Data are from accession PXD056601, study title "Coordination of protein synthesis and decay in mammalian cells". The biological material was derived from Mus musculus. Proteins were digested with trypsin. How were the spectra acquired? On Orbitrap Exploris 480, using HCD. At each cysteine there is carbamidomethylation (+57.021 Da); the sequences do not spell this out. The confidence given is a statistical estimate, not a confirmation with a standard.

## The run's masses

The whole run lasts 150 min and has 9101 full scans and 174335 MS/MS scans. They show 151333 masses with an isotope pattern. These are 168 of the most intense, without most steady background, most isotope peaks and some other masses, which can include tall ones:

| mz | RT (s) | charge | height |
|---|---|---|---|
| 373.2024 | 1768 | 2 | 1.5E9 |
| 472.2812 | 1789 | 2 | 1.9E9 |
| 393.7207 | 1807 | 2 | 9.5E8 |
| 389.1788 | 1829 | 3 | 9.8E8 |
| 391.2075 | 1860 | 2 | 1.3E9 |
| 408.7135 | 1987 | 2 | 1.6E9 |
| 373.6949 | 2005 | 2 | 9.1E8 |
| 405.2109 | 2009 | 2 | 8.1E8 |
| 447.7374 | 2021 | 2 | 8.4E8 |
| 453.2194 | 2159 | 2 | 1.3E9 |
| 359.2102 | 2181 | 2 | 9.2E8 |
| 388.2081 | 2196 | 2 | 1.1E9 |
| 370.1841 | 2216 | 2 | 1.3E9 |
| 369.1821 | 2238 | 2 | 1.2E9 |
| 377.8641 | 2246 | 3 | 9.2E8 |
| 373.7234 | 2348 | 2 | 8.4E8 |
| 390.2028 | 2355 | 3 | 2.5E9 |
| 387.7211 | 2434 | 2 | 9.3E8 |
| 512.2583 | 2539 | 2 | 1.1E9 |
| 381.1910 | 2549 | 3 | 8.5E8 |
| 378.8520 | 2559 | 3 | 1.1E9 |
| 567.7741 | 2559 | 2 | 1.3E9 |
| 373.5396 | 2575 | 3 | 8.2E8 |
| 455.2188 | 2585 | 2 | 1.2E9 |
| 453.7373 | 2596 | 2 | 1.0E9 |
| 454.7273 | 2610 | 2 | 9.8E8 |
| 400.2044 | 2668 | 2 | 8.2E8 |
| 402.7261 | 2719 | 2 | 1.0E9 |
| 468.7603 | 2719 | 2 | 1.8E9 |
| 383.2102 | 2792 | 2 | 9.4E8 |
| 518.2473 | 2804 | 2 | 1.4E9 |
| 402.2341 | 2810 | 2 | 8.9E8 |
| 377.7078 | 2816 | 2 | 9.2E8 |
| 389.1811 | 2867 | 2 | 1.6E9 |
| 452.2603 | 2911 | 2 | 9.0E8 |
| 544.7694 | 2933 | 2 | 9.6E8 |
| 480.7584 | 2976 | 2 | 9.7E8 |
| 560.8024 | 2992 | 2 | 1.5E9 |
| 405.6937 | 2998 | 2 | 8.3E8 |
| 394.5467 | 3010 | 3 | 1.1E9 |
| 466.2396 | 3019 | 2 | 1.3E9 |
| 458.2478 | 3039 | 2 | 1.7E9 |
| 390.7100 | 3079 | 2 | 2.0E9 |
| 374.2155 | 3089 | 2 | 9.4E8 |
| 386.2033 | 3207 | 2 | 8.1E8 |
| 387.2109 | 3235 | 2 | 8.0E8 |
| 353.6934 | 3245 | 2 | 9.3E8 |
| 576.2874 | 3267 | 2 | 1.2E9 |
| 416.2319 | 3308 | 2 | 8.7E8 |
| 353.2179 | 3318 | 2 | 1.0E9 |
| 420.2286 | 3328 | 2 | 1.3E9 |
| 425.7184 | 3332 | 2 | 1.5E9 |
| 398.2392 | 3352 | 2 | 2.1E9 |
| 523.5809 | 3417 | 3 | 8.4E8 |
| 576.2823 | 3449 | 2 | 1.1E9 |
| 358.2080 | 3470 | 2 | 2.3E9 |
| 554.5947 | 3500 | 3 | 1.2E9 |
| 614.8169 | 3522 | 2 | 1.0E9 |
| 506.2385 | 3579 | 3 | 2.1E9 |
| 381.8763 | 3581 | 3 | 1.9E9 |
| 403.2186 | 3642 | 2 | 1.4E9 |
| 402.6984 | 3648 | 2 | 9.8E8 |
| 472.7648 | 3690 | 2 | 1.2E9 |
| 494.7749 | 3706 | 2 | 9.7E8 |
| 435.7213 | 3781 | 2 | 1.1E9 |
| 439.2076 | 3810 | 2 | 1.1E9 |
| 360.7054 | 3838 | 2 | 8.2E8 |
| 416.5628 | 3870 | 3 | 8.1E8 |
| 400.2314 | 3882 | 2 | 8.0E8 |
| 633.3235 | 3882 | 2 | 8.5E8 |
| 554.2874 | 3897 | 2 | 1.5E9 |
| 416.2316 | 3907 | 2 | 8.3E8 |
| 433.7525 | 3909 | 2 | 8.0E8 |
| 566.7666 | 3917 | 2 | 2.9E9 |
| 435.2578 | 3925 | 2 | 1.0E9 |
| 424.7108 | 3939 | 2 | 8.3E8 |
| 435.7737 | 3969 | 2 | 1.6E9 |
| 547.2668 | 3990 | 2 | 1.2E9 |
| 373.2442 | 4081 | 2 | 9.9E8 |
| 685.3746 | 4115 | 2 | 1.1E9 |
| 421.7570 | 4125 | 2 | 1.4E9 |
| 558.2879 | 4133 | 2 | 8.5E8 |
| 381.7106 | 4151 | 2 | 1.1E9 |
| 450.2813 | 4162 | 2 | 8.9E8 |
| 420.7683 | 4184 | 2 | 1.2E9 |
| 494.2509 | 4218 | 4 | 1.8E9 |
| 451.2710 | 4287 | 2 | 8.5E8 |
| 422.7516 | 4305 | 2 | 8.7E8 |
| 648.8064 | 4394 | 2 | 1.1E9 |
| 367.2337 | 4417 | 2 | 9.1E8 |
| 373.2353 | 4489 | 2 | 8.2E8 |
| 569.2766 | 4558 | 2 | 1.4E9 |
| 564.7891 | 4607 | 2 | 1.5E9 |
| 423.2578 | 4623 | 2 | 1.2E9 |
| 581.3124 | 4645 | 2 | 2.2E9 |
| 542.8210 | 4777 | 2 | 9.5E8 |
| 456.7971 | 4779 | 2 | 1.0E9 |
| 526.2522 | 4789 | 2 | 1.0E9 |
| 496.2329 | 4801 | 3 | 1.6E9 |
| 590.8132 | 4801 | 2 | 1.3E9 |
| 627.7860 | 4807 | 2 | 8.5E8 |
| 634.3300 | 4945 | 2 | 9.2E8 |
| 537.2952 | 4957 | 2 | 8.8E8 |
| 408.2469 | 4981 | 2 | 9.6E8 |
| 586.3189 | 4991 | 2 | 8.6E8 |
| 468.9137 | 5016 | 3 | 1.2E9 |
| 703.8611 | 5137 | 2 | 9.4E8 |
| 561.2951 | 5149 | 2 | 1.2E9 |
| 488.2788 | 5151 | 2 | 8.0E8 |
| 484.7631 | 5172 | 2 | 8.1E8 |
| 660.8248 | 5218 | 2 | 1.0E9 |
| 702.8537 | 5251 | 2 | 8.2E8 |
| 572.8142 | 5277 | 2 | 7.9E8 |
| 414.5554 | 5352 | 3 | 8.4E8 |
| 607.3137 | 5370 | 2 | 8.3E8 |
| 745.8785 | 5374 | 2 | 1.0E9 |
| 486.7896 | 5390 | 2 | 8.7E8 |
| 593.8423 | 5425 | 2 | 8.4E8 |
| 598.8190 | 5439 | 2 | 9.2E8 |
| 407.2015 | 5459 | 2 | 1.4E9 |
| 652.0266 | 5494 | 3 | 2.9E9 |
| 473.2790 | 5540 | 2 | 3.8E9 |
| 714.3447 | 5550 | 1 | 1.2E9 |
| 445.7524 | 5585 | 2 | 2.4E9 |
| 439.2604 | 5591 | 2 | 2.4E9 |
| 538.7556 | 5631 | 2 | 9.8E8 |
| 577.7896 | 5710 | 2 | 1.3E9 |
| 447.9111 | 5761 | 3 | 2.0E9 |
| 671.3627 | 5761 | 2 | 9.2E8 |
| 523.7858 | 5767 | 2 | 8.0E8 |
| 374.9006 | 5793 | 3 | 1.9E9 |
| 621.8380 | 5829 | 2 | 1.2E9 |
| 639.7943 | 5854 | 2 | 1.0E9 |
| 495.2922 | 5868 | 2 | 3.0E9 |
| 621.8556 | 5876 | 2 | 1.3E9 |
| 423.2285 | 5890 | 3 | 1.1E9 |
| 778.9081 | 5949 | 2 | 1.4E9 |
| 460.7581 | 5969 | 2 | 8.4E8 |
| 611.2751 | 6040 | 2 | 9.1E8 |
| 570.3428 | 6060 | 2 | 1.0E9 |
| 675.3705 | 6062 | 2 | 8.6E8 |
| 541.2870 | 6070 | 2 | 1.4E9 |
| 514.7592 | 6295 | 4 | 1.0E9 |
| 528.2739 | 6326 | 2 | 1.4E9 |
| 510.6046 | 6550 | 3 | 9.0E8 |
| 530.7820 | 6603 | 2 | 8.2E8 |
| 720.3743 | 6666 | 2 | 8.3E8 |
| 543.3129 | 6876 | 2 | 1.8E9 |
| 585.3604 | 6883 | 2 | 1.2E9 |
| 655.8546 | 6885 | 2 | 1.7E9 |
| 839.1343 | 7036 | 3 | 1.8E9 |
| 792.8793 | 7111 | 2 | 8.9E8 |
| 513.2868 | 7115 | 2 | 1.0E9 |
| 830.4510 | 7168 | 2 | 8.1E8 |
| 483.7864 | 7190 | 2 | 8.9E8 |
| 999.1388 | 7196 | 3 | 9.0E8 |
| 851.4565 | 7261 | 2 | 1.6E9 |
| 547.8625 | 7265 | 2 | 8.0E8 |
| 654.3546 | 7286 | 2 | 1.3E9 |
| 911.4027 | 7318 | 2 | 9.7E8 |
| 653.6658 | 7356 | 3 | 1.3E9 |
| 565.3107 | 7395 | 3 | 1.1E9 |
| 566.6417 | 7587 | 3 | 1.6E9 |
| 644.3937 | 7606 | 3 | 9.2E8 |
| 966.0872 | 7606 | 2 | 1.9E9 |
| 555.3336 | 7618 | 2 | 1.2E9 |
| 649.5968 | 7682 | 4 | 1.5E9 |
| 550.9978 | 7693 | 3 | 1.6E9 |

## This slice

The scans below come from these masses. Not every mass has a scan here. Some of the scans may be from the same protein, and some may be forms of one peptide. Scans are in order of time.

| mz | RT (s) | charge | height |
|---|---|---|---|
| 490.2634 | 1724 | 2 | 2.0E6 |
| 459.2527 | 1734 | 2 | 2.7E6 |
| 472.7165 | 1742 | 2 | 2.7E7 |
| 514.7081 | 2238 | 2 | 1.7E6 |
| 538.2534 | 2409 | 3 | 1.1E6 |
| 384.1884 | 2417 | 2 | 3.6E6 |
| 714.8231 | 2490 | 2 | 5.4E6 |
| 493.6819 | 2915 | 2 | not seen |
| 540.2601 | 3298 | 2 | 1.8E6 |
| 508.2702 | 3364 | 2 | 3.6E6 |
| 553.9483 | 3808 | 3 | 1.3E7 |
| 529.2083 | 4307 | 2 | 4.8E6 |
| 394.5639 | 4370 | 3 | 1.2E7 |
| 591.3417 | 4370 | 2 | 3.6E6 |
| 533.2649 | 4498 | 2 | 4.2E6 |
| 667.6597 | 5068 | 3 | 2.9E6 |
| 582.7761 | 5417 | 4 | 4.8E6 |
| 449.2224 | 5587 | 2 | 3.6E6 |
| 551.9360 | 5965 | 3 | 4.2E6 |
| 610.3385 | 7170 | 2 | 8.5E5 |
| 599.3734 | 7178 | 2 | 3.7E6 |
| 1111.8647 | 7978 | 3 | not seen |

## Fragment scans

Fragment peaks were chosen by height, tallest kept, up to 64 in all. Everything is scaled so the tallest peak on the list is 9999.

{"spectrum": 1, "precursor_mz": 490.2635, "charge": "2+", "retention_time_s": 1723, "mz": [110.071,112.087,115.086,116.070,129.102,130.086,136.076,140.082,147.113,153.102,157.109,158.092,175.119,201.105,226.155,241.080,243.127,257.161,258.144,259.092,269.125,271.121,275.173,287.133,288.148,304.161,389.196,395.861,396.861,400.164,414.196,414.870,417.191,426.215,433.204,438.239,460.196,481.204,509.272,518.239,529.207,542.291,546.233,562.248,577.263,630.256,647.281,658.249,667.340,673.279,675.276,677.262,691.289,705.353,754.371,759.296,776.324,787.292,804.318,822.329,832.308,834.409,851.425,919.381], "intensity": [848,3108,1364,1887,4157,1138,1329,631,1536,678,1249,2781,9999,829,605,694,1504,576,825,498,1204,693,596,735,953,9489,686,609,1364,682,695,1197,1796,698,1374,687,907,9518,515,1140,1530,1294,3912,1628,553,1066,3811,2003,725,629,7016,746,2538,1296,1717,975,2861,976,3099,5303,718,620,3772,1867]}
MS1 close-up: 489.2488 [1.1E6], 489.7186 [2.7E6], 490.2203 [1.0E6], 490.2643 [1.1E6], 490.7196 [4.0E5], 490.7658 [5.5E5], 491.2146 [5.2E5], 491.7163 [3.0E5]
Leading candidate: KPSSAAYQK (high)
Peak identities: 129.102: y1-H2O, 130.086: y1-NH3, 136.076: imm. Y, 147.113: y1, 226.155: b2, 257.161: y2-H2O, 258.144: y2-NH3, 275.173: y2, 426.215: y8++, 438.239: y3, 509.272: y4, 542.291: b6, 667.340: y6, 705.353: b7, 754.371: y7, 851.425: y8
Probable co-eluting peptide: RMEEEER [z=2] - 175.119: y1, 288.148: b2, 304.161: y2, 417.191: b3, 433.204: y3, 546.233: b4, 562.248: y4, 675.276: b5, 691.289: y5, 804.318: b6, 822.329: y6

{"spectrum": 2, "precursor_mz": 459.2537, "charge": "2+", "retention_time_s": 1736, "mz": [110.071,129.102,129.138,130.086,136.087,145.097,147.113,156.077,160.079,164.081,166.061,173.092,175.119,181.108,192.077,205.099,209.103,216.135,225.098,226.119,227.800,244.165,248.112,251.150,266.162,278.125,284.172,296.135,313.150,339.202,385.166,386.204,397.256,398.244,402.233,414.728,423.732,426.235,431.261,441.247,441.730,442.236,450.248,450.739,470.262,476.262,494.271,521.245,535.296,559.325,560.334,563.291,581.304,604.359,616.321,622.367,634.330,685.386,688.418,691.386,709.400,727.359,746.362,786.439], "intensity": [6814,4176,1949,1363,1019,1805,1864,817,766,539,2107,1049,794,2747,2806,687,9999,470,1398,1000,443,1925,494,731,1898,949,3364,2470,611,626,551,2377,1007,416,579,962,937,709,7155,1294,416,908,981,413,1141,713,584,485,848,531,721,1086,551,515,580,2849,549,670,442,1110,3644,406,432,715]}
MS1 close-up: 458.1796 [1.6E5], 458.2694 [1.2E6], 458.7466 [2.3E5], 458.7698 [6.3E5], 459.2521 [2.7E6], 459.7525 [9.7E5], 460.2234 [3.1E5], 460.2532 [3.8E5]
Leading candidate: AHSPQIHK (high)
Peak identities: 110.071: imm. H, 129.102: y1-H2O, 130.086: y1-NH3, 147.113: y1, 181.108: a2, 209.103: b2, 225.098: HS internal, 226.119: PQ internal, 251.150: IH internal, 266.162: y2-H2O, 278.125: b3-H2O, 284.172: y2, 296.135: b3, 313.150: SPQ internal, 339.202: PQI internal, 397.256: y3, 414.728: y7-H2O++, 423.732: y7++, 426.235: SPQI internal, 450.248: prec-H2O++, 450.739: prec-NH3++, 476.262: PQIH internal, 521.245: b5, 616.321: b6-H2O, 622.367: y5, 634.330: b6, 691.386: y6-H2O, 709.400: y6

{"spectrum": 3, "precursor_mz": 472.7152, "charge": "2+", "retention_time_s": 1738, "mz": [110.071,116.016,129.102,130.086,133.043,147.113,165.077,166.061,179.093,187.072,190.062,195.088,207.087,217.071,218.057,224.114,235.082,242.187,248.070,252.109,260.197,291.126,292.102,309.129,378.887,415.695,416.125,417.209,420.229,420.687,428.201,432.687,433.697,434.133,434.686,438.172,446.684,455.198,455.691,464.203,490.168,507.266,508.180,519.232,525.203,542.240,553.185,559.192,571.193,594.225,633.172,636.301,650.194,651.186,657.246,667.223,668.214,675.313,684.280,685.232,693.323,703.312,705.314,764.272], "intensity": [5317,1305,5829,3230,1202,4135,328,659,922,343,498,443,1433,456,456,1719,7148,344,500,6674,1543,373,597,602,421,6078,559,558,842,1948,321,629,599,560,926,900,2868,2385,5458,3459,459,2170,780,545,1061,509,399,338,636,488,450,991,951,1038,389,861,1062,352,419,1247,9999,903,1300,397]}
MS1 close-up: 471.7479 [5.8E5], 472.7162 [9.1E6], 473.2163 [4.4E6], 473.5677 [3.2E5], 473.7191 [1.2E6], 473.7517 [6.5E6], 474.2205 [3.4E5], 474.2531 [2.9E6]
Leading candidate: HNGTVECK (moderate); alternatively NHGTVECK (very low)
Two adjacent residues could be the other way round.
Peak identities for the leading candidate: 110.071: imm. H, 129.102: y1-H2O, 130.086: y1-NH3, 133.043: imm. C(cam), 147.113: y1, 224.114: a2, 235.082: b2-NH3, 252.109: b2, 292.102: b3-NH3, 309.129: b3, 464.203: prec-NH3++, 636.301: y5, 675.313: y6-H2O, 693.323: y6

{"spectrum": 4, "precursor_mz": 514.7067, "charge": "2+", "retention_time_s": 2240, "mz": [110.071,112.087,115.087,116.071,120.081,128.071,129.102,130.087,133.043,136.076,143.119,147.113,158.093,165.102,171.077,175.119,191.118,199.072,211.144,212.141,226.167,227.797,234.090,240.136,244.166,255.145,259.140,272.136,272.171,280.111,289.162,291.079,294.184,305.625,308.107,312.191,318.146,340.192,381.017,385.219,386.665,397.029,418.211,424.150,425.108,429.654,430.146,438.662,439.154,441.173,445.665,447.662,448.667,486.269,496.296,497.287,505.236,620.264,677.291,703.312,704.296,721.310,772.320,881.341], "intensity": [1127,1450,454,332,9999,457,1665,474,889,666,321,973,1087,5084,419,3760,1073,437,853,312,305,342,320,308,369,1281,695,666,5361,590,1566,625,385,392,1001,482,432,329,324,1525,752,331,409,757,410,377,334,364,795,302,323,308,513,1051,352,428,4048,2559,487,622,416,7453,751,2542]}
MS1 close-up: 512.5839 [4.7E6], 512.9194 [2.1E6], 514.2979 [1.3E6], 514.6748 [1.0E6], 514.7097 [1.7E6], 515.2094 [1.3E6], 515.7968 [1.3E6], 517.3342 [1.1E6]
Leading candidate: FCTDSENR (very high)
Peak identities: 112.087: imm. R-NH3, 120.081: imm. F, 133.043: imm. C(cam), 158.093: y1-NH3, 175.119: y1, 272.136: y2-NH3, 280.111: a2, 289.162: y2, 308.107: b2, 441.173: y7++, 505.236: y4, 620.264: y5, 721.310: y6, 881.341: y7

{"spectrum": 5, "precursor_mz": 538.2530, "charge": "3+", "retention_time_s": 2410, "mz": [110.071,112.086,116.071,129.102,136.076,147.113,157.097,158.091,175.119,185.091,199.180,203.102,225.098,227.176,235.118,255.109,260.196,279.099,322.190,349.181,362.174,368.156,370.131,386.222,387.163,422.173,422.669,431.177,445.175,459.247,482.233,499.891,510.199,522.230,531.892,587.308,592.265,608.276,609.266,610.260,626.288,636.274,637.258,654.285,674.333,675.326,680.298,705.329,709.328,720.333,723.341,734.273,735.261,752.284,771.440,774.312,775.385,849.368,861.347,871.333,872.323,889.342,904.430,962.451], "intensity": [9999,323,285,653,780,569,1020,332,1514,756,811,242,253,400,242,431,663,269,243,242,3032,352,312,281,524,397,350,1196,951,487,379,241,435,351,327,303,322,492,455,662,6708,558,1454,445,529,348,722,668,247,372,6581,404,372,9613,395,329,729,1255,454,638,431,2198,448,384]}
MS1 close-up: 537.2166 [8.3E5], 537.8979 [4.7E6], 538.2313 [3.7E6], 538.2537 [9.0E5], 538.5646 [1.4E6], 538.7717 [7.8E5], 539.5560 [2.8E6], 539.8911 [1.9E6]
Leading candidate: TEHNQVETSQHFR (very high)
Peak identities: 110.071: imm. H, 112.086: imm. R-NH3, 158.091: y1-NH3, 175.119: y1, 203.102: a2, 322.190: y2, 368.156: b3, 459.247: y3, 587.308: y4, 610.260: b5, 674.333: y5, 709.328: b6, 775.385: y6, 904.430: y7
Probable co-eluting peptide: DRDYSDHPSGGSYR [z=3] - 387.163: b3, 626.288: y6, 637.258: b5, 723.341: y7, 752.284: b6, 889.342: b7

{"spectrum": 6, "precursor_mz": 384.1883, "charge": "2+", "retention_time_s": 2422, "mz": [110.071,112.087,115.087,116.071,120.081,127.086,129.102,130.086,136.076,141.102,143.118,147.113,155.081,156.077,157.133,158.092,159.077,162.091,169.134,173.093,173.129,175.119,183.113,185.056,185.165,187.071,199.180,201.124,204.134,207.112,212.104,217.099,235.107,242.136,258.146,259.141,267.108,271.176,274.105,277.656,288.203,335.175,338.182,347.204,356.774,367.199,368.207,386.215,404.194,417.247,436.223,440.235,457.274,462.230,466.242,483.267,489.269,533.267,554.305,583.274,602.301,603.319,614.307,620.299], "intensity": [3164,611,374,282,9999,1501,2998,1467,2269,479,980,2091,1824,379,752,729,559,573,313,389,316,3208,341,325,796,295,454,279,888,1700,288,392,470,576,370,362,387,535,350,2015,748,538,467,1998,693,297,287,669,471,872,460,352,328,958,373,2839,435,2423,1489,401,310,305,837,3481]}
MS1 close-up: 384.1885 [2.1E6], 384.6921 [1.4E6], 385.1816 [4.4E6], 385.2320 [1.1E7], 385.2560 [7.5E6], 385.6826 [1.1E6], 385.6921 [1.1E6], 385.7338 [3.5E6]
Leading candidate: FSADATR (very high)
Peak identities: 112.087: imm. R-NH3, 120.081: imm. F, 158.092: y1-NH3, 175.119: y1, 207.112: a2, 217.099: b2-H2O, 235.107: b2, 259.141: y2-NH3, 274.105: SAD internal, 347.204: y3, 462.230: y4, 533.267: y5, 620.299: y6

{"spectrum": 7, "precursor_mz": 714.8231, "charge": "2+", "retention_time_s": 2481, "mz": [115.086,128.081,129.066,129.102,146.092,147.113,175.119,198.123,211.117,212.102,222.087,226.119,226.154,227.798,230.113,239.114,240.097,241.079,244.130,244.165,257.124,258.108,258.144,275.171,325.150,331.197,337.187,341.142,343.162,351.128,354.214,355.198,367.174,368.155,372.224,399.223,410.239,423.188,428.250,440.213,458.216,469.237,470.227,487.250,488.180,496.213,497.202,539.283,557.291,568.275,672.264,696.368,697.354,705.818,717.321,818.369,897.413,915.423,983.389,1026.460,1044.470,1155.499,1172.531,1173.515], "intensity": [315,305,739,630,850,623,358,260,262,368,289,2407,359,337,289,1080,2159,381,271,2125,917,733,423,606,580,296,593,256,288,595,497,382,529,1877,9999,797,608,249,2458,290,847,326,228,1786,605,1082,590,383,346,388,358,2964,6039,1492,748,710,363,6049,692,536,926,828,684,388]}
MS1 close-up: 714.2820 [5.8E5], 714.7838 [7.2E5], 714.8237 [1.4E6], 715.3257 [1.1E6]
Leading candidate: QQQEPTCEPSPK (very high)
Peak identities: 129.102: y1-H2O, 147.113: y1, 226.154: y2-H2O, 230.113: QE-CO internal, 239.114: b2-H2O, 240.097: b2-NH3, 244.165: y2, 257.124: b2, 258.108: QE internal, 331.197: y3, 367.174: b3-H2O, 368.155: b3-NH3, 410.239: y4-H2O, 428.250: y4, 458.216: y8++, 488.180: EPTC internal, 496.213: b4-H2O, 497.202: b4-NH3, 539.283: y5-H2O, 557.291: y5, 672.264: PTCEPS internal, 705.818: prec-H2O++, 717.321: y6, 818.369: y7, 897.413: y8-H2O, 915.423: y8, 983.389: b8-H2O, 1026.460: y9-H2O, 1044.470: y9, 1155.499: y10-NH3, 1172.531: y10

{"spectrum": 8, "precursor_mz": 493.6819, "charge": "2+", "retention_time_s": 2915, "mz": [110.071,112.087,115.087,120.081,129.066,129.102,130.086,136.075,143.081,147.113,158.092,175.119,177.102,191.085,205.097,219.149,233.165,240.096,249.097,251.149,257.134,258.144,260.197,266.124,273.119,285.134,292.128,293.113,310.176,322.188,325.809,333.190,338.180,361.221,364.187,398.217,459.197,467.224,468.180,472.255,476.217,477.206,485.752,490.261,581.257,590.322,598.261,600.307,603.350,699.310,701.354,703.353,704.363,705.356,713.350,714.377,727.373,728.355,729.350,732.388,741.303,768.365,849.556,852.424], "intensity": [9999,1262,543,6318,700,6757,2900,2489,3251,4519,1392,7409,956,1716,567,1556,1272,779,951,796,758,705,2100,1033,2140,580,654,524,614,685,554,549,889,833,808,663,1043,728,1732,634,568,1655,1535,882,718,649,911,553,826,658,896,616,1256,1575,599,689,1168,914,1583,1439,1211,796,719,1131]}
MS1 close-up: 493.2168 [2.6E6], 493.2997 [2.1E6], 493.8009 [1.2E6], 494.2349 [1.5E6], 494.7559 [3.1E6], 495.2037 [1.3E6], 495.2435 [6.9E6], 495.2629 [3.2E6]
Leading candidate: none found

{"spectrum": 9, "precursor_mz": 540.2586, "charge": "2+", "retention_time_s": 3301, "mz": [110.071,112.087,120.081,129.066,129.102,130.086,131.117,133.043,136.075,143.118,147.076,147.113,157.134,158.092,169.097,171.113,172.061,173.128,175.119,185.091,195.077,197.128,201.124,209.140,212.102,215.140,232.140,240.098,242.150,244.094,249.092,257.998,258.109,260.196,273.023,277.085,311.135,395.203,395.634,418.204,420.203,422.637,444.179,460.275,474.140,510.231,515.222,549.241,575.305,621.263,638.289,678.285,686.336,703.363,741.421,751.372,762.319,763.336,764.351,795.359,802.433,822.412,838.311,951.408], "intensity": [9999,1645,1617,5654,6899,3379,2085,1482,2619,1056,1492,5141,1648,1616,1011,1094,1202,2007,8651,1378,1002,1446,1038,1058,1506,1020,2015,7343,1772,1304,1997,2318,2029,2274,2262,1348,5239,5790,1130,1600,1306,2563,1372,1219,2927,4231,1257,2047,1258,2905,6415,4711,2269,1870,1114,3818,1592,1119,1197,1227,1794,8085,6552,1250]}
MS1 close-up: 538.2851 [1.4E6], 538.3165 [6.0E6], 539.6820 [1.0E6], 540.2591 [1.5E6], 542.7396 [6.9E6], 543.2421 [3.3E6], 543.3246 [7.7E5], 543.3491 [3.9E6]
Leading candidate: EQALQDYGR (very high)
Peak identities: 112.087: imm. R-NH3, 136.075: imm. Y, 158.092: y1-NH3, 175.119: y1, 232.140: y2, 240.098: b2-H2O, 258.109: b2, 311.135: b3-H2O, 395.203: y3, 510.231: y4, 621.263: y5-NH3, 638.289: y5, 751.372: y6, 822.412: y7

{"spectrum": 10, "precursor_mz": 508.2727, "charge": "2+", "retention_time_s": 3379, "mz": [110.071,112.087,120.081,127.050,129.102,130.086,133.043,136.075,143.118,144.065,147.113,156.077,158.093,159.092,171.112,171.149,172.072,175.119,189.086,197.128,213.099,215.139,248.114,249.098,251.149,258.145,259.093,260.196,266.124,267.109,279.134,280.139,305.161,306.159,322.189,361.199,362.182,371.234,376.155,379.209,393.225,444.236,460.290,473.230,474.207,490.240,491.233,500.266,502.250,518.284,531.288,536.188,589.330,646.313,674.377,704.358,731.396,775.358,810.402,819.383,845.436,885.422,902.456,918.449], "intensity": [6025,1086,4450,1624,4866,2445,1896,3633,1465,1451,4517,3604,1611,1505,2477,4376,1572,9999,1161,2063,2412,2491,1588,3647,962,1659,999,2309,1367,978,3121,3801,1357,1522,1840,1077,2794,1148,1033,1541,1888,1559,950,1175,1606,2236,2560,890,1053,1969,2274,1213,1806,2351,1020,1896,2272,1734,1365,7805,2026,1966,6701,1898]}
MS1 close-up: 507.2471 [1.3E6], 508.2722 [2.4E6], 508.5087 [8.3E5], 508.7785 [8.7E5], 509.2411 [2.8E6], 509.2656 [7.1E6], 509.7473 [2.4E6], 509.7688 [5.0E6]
Leading candidate: IGNGGVEEIK (very high)
Peak identities: 129.102: y1-H2O, 130.086: y1-NH3, 143.118: a2, 147.113: y1, 171.112: b2, 260.196: y2, 371.234: y3-H2O, 500.266: y4-H2O, 518.284: y4, 674.377: y6, 731.396: y7, 845.436: y8, 885.422: y9-NH3, 902.456: y9
Probable co-eluting peptide: VVDDELATR [z=2] - 175.119: y1, 460.290: y4, 589.330: y5, 704.358: y6, 819.383: y7, 918.449: y8

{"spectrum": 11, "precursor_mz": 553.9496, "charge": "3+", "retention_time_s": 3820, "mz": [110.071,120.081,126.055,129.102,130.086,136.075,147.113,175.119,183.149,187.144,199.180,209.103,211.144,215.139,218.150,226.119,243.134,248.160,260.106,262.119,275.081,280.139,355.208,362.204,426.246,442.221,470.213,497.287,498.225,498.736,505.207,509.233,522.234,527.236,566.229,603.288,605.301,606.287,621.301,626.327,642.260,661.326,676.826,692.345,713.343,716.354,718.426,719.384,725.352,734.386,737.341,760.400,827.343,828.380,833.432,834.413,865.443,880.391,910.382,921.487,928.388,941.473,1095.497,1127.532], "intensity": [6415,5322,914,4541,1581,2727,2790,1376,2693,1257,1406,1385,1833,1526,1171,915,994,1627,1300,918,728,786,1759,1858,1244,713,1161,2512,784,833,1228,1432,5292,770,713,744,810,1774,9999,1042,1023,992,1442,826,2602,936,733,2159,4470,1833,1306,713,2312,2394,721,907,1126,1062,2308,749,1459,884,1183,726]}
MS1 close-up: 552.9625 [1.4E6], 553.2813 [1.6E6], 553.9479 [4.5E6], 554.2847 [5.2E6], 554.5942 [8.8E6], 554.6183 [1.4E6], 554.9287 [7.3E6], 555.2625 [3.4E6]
Leading candidate: LPPPQGELDSEAAHAK (very high)
Peak identities: 110.071: imm. H, 129.102: y1-H2O, 130.086: y1-NH3, 147.113: y1, 183.149: a2, 211.144: b2, 218.150: y2, 280.139: AAH internal, 355.208: y3, 426.246: y4, 497.287: y5, 509.233: PPQGE internal, 606.287: PPPQGE internal, 626.327: y6, 676.826: y13++, 725.352: y14++, 828.380: y8, 941.473: y9, 1127.532: y11
Probable co-eluting peptide: FNAHGDANTIVCNTK [z=3] - 248.160: y2, 262.119: b2, 362.204: y3, 470.213: b4, 522.234: y4, 527.236: b5, 621.301: y5, 642.260: b6, 734.386: y6, 827.343: b8, 928.388: b9

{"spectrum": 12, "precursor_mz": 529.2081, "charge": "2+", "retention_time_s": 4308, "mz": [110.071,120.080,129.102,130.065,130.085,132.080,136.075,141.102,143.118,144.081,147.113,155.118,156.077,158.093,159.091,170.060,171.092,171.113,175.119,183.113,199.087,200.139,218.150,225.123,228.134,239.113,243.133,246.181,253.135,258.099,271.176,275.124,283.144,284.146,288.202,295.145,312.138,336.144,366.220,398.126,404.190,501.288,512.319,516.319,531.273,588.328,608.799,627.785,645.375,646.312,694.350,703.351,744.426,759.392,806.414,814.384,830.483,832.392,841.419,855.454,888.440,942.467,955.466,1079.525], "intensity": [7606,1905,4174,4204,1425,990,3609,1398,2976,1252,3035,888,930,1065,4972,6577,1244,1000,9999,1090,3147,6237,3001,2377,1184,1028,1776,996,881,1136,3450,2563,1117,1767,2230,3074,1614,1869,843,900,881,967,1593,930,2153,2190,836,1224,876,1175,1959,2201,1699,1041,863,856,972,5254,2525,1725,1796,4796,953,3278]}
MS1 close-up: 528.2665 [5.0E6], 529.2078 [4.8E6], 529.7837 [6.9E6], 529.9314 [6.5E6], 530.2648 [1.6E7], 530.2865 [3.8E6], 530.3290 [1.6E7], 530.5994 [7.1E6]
Leading candidate: not identified

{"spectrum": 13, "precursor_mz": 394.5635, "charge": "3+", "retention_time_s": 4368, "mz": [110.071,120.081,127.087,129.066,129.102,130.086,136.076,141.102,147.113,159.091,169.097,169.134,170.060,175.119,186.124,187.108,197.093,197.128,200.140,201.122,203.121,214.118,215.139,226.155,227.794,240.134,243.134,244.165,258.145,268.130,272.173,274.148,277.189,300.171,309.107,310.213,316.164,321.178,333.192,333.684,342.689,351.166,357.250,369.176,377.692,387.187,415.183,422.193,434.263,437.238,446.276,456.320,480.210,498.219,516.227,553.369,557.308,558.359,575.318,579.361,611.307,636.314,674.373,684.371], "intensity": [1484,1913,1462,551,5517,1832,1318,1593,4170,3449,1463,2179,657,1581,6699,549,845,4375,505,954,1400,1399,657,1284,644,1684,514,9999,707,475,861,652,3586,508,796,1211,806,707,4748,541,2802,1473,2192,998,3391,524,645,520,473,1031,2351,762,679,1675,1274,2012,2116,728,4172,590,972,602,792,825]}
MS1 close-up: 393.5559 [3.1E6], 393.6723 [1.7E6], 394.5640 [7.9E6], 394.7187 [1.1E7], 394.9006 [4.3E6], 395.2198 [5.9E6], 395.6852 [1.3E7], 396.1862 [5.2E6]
Leading candidate: EKEELPVIPK (very high)
Peak identities: 129.102: y1-H2O, 130.086: y1-NH3, 147.113: y1, 226.155: y2-H2O, 240.134: b2-H2O, 244.165: y2, 258.145: b2, 277.189: y5++, 310.213: LPV internal, 357.250: y3, 369.176: b3-H2O, 387.187: b3, 456.320: y4, 498.219: b4-H2O, 516.227: b4, 553.369: y5, 611.307: b5-H2O

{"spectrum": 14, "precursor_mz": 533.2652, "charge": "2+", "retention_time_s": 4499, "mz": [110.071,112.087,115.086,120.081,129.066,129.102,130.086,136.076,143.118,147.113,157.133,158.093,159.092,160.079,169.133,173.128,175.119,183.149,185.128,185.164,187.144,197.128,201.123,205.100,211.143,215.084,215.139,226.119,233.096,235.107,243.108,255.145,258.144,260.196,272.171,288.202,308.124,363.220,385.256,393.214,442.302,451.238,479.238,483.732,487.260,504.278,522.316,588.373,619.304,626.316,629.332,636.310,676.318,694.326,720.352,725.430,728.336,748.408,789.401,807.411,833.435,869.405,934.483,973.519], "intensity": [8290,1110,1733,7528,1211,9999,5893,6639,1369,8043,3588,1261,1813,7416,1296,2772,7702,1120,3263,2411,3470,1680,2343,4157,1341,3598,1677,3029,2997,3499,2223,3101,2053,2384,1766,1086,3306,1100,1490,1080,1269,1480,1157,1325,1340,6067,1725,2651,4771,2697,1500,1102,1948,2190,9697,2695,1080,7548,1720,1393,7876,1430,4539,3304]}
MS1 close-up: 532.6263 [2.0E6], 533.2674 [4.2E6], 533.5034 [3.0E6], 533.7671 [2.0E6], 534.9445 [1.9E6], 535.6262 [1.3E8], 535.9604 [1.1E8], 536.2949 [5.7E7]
Leading candidate: MTLTDSIER (very high)
Peak identities: 112.087: imm. R-NH3, 158.093: y1-NH3, 175.119: y1, 205.100: a2, 215.084: b2-H2O, 233.096: b2, 504.278: y4, 619.304: y5, 720.352: y6, 833.435: y7, 934.483: y8

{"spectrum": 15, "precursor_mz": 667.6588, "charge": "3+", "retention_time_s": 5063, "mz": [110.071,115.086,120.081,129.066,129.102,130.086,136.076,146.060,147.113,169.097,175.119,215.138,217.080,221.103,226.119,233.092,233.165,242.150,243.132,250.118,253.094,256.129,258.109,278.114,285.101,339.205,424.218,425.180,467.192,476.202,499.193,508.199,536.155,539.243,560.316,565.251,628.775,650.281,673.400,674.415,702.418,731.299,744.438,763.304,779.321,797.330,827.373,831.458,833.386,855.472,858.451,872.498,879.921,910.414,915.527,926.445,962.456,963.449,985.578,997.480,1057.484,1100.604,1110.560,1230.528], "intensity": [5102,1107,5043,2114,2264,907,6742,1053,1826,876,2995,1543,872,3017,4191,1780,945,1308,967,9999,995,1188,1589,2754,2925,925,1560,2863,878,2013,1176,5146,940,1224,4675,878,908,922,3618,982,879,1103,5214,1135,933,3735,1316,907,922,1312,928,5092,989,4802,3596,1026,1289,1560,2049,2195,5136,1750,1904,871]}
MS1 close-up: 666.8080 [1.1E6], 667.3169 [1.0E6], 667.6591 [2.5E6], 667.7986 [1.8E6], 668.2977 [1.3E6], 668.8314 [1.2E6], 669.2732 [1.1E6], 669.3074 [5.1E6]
Leading candidate: no confident match

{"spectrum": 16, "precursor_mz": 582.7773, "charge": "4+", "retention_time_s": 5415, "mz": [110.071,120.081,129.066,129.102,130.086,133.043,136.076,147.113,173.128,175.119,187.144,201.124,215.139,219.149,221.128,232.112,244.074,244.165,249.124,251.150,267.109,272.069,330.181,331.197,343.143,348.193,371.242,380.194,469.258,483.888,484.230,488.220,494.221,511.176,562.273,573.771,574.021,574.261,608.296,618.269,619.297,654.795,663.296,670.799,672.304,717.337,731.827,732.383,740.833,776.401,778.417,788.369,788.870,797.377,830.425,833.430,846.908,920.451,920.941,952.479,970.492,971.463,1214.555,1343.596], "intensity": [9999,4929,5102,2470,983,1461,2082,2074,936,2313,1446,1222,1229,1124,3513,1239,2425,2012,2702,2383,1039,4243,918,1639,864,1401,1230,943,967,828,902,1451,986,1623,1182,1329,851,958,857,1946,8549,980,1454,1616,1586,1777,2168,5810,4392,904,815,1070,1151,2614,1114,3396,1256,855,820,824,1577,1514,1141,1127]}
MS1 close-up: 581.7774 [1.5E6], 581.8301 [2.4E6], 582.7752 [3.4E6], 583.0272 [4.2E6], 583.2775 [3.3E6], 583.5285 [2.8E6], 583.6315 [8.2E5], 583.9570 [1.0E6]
Leading candidate: QCVTFVLHEEDHTLGNCLR (very high)
Peak identities: 110.071: imm. H, 120.081: imm. F, 133.043: imm. C(cam), 173.128: VT-CO internal, 175.119: y1, 187.144: TL-CO internal, 201.124: VT internal, 215.139: TL internal, 221.128: TF-CO internal, 249.124: TF internal, 251.150: LH internal, 267.109: HE internal, 272.069: b2-NH3, 330.181: VTF-H2O internal, 348.193: VTF internal, 380.194: LHE internal, 494.221: y12+++, 511.176: HEED internal, 562.273: y4, 618.269: b5-H2O, 619.297: y5, 663.296: y11-H2O++, 670.799: b11-H2O++, 672.304: y11++, 717.337: b6-H2O, 731.827: y12-H2O++, 732.383: y6, 740.833: y12++, 788.369: y13-H2O++, 788.870: y13-NH3++, 797.377: y13++, 830.425: b7-H2O, 833.430: y7, 846.908: y14++, 920.451: y15++, 952.479: y8-H2O, 970.492: y8, 1214.555: y10, 1343.596: y11

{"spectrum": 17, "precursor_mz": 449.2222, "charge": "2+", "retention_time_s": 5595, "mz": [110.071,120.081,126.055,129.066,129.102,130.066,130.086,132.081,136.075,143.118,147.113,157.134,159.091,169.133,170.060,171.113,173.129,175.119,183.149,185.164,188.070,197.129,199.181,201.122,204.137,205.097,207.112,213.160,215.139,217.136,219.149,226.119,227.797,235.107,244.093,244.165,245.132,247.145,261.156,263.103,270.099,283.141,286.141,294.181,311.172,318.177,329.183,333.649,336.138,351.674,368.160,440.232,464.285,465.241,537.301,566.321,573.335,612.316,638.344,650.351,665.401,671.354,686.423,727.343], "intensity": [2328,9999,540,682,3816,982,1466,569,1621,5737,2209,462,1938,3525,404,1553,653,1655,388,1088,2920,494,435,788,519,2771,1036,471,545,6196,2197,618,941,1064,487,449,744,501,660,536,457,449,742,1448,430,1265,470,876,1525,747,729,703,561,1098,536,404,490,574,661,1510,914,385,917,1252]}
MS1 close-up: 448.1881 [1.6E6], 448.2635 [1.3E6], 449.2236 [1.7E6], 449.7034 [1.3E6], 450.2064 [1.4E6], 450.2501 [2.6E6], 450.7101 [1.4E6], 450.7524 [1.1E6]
Leading candidate: GLDFFGNK (high)
Peak identities: 120.081: imm. F, 129.102: y1-H2O, 130.086: y1-NH3, 143.118: a2, 147.113: y1, 171.113: b2, 261.156: y2, 286.141: b3, 318.177: y3, 465.241: y4, 612.316: y5, 727.343: y6

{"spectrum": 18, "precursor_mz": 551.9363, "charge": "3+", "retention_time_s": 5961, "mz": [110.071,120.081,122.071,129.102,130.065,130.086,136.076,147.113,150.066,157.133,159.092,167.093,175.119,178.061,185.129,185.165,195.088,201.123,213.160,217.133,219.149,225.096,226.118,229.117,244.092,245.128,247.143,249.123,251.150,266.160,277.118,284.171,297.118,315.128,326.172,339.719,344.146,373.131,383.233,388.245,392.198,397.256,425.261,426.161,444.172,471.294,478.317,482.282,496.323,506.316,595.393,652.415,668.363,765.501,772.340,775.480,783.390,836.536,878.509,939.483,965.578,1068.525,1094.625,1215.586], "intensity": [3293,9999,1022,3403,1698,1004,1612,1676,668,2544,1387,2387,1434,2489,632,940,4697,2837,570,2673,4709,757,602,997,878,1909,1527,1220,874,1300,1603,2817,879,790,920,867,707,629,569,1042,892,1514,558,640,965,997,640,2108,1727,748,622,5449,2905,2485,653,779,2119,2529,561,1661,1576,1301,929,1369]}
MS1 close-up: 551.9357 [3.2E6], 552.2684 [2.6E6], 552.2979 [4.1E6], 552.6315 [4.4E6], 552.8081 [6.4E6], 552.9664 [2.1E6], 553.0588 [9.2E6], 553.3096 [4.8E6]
Leading candidate: GHPFFEGVDWGHIR (very high)
Peak identities: 110.071: imm. H, 120.081: imm. F, 159.092: imm. W, 167.093: a2, 175.119: y1, 195.088: b2, 326.172: y5-NH3++, 392.198: y6++, 425.261: y3, 482.282: y4, 668.363: y5, 772.340: b7, 783.390: y6, 939.483: y8, 1068.525: y9, 1215.586: y10
Probable co-eluting peptide: VFEANEEALGVVLHK [z=3] - 147.113: y1, 247.143: b2, 284.171: y2, 397.256: y3, 496.323: y4, 595.393: y5, 652.415: y6, 765.501: y7, 836.536: y8, 965.578: y9, 1094.625: y10

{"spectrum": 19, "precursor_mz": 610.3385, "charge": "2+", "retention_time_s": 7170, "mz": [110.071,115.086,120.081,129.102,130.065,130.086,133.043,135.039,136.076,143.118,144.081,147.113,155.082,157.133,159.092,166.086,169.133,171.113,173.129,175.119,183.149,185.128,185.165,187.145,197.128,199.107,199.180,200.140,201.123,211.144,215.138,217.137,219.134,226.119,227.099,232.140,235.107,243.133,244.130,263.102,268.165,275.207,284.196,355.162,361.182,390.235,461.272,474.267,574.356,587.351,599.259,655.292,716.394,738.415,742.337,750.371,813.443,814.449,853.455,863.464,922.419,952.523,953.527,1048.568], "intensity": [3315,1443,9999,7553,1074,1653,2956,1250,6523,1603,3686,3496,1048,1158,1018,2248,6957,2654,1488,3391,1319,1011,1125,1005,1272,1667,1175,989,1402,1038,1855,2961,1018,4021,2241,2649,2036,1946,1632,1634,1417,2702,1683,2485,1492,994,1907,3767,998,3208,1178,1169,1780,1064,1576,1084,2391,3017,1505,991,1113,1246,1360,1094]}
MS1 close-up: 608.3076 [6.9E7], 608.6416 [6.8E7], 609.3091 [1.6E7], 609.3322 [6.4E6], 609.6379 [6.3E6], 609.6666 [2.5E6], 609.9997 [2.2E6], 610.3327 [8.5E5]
Leading candidate: unassigned

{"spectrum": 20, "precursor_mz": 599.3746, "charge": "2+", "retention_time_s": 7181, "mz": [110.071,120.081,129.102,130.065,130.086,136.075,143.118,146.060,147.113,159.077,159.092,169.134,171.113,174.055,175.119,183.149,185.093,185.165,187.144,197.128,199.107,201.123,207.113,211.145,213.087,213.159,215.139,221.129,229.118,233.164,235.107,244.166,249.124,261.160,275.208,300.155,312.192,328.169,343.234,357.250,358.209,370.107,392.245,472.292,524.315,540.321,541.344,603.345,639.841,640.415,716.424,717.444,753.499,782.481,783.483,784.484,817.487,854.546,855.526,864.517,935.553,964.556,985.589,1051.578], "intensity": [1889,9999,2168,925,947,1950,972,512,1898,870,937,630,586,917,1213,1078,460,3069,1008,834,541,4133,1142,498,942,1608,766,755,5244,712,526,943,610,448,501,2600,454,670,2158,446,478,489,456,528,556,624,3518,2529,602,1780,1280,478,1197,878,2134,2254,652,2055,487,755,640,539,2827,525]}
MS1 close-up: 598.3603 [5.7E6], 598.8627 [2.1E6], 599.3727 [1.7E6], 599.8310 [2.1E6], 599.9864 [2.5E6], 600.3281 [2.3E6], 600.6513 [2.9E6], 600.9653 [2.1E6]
Leading candidate: LVMTLVPVGLR (very high)
Peak identities: 175.119: y1, 185.165: a2, 213.159: b2, 524.315: y5-NH3, 540.321: b5-H2O, 541.344: y5, 640.415: y6, 753.499: y7, 854.546: y8, 985.589: y9
Probable co-eluting peptide: FSFTLPYPVK [z=2] - 147.113: y1, 235.107: b2, 343.234: y3, 817.487: y7, 964.556: y8, 1051.578: y9

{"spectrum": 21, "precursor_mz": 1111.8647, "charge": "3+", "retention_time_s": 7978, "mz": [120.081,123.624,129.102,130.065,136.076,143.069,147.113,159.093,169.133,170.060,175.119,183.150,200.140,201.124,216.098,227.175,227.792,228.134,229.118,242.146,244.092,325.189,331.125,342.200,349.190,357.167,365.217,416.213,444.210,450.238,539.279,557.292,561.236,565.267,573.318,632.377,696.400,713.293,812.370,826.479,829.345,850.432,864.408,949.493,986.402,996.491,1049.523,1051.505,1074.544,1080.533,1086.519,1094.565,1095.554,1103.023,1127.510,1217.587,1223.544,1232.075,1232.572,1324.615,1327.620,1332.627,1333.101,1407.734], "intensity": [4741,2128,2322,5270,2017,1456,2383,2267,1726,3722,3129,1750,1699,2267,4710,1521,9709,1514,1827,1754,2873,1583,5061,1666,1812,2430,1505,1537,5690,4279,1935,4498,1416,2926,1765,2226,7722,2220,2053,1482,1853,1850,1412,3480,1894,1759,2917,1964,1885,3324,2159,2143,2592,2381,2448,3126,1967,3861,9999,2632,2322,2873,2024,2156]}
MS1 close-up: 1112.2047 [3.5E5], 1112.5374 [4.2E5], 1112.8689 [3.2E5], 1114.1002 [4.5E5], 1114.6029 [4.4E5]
Leading candidate: ISQDLLSNPLCEQDQDFLHMVTALDTAMK (high)
Peak identities: 120.081: imm. F, 129.102: y1-H2O, 147.113: y1, 201.124: b2, 325.189: NPL internal, 331.125: SQD internal, 342.200: DLL internal, 349.190: y3, 416.213: a4, 444.210: b4, 450.238: y4, 539.279: b5-H2O, 557.292: b5, 565.267: y5, 850.432: y8, 949.493: y9, 1080.533: y10, 1127.510: b19++, 1217.587: y11, 1223.544: y21-NH3++, 1232.075: y21++, 1232.572: y21++ 13C, 1332.627: y23++

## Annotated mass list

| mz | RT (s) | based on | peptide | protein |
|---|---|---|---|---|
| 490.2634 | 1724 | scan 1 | KPSSAAYQK | Sdc2 |
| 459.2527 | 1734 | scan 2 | AHSPQIHK | Mrpl30 |
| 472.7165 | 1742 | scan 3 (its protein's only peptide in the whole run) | HNGTVECK (uncertain) | Kit, if the peptide is right (rests on one peptide) |
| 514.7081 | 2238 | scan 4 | FCTDSENR | Stk38l |
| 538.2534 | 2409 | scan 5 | TEHNQVETSQHFR | a variant or close relative of Tmpo |
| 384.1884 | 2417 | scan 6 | FSADATR | Ddx52 |
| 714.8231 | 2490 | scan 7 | QQQEPTCEPSPK | Hmga2 |
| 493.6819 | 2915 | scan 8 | no label | - |
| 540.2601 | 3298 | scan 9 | EQALQDYGR | Bin3 |
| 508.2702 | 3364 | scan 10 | IGNGGVEEIK | Stk38l |
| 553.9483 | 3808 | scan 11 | LPPPQGELDSEAAHAK | Ccdc86 |
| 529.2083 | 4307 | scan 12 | no label | - |
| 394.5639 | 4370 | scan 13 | EKEELPVIPK | Ccdc86 |
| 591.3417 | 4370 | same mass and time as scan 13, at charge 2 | EKEELPVIPK | Ccdc86 |
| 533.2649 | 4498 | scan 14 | MTLTDSIER | Ifrd1 |
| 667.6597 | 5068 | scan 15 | no label | - |
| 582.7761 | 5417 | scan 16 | QCVTFVLHEEDHTLGNCLR | Polr1d |
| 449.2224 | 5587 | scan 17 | GLDFFGNK | Ddx52 |
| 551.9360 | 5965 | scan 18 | GHPFFEGVDWGHIR | Stk38l |
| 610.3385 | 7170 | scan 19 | no label | - |
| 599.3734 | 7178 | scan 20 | LVMTLVPVGLR | Slc5a3 |
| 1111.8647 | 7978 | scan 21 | ISQDLLSNPLCEQDQDFLHMVTALDTAMK | Bin3 |

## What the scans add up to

- Scans 4, 10 and 18: 3 peptides of Serine/threonine-protein kinase 38-like (Stk38l, Q7TSE6). These scans cover residues 361-392 of its 464 residues.
- Scans 6 and 17: 2 peptides of Probable ATP-dependent RNA helicase DDX52 (Ddx52, Q8K301). These scans cover residues 21-27 and 45-52 of its 598 residues.
- Scans 9 and 21: 2 peptides of Bridging integrator 3 (Bin3, Q9JI08). These scans cover residues 62-90 and 129-137 of its 253 residues.
- Scans 11 and 13: 2 peptides of Coiled-coil domain-containing protein 86 (Ccdc86, Q9JJ89). These scans cover residues 203-218 and 294-303 of its 426 residues.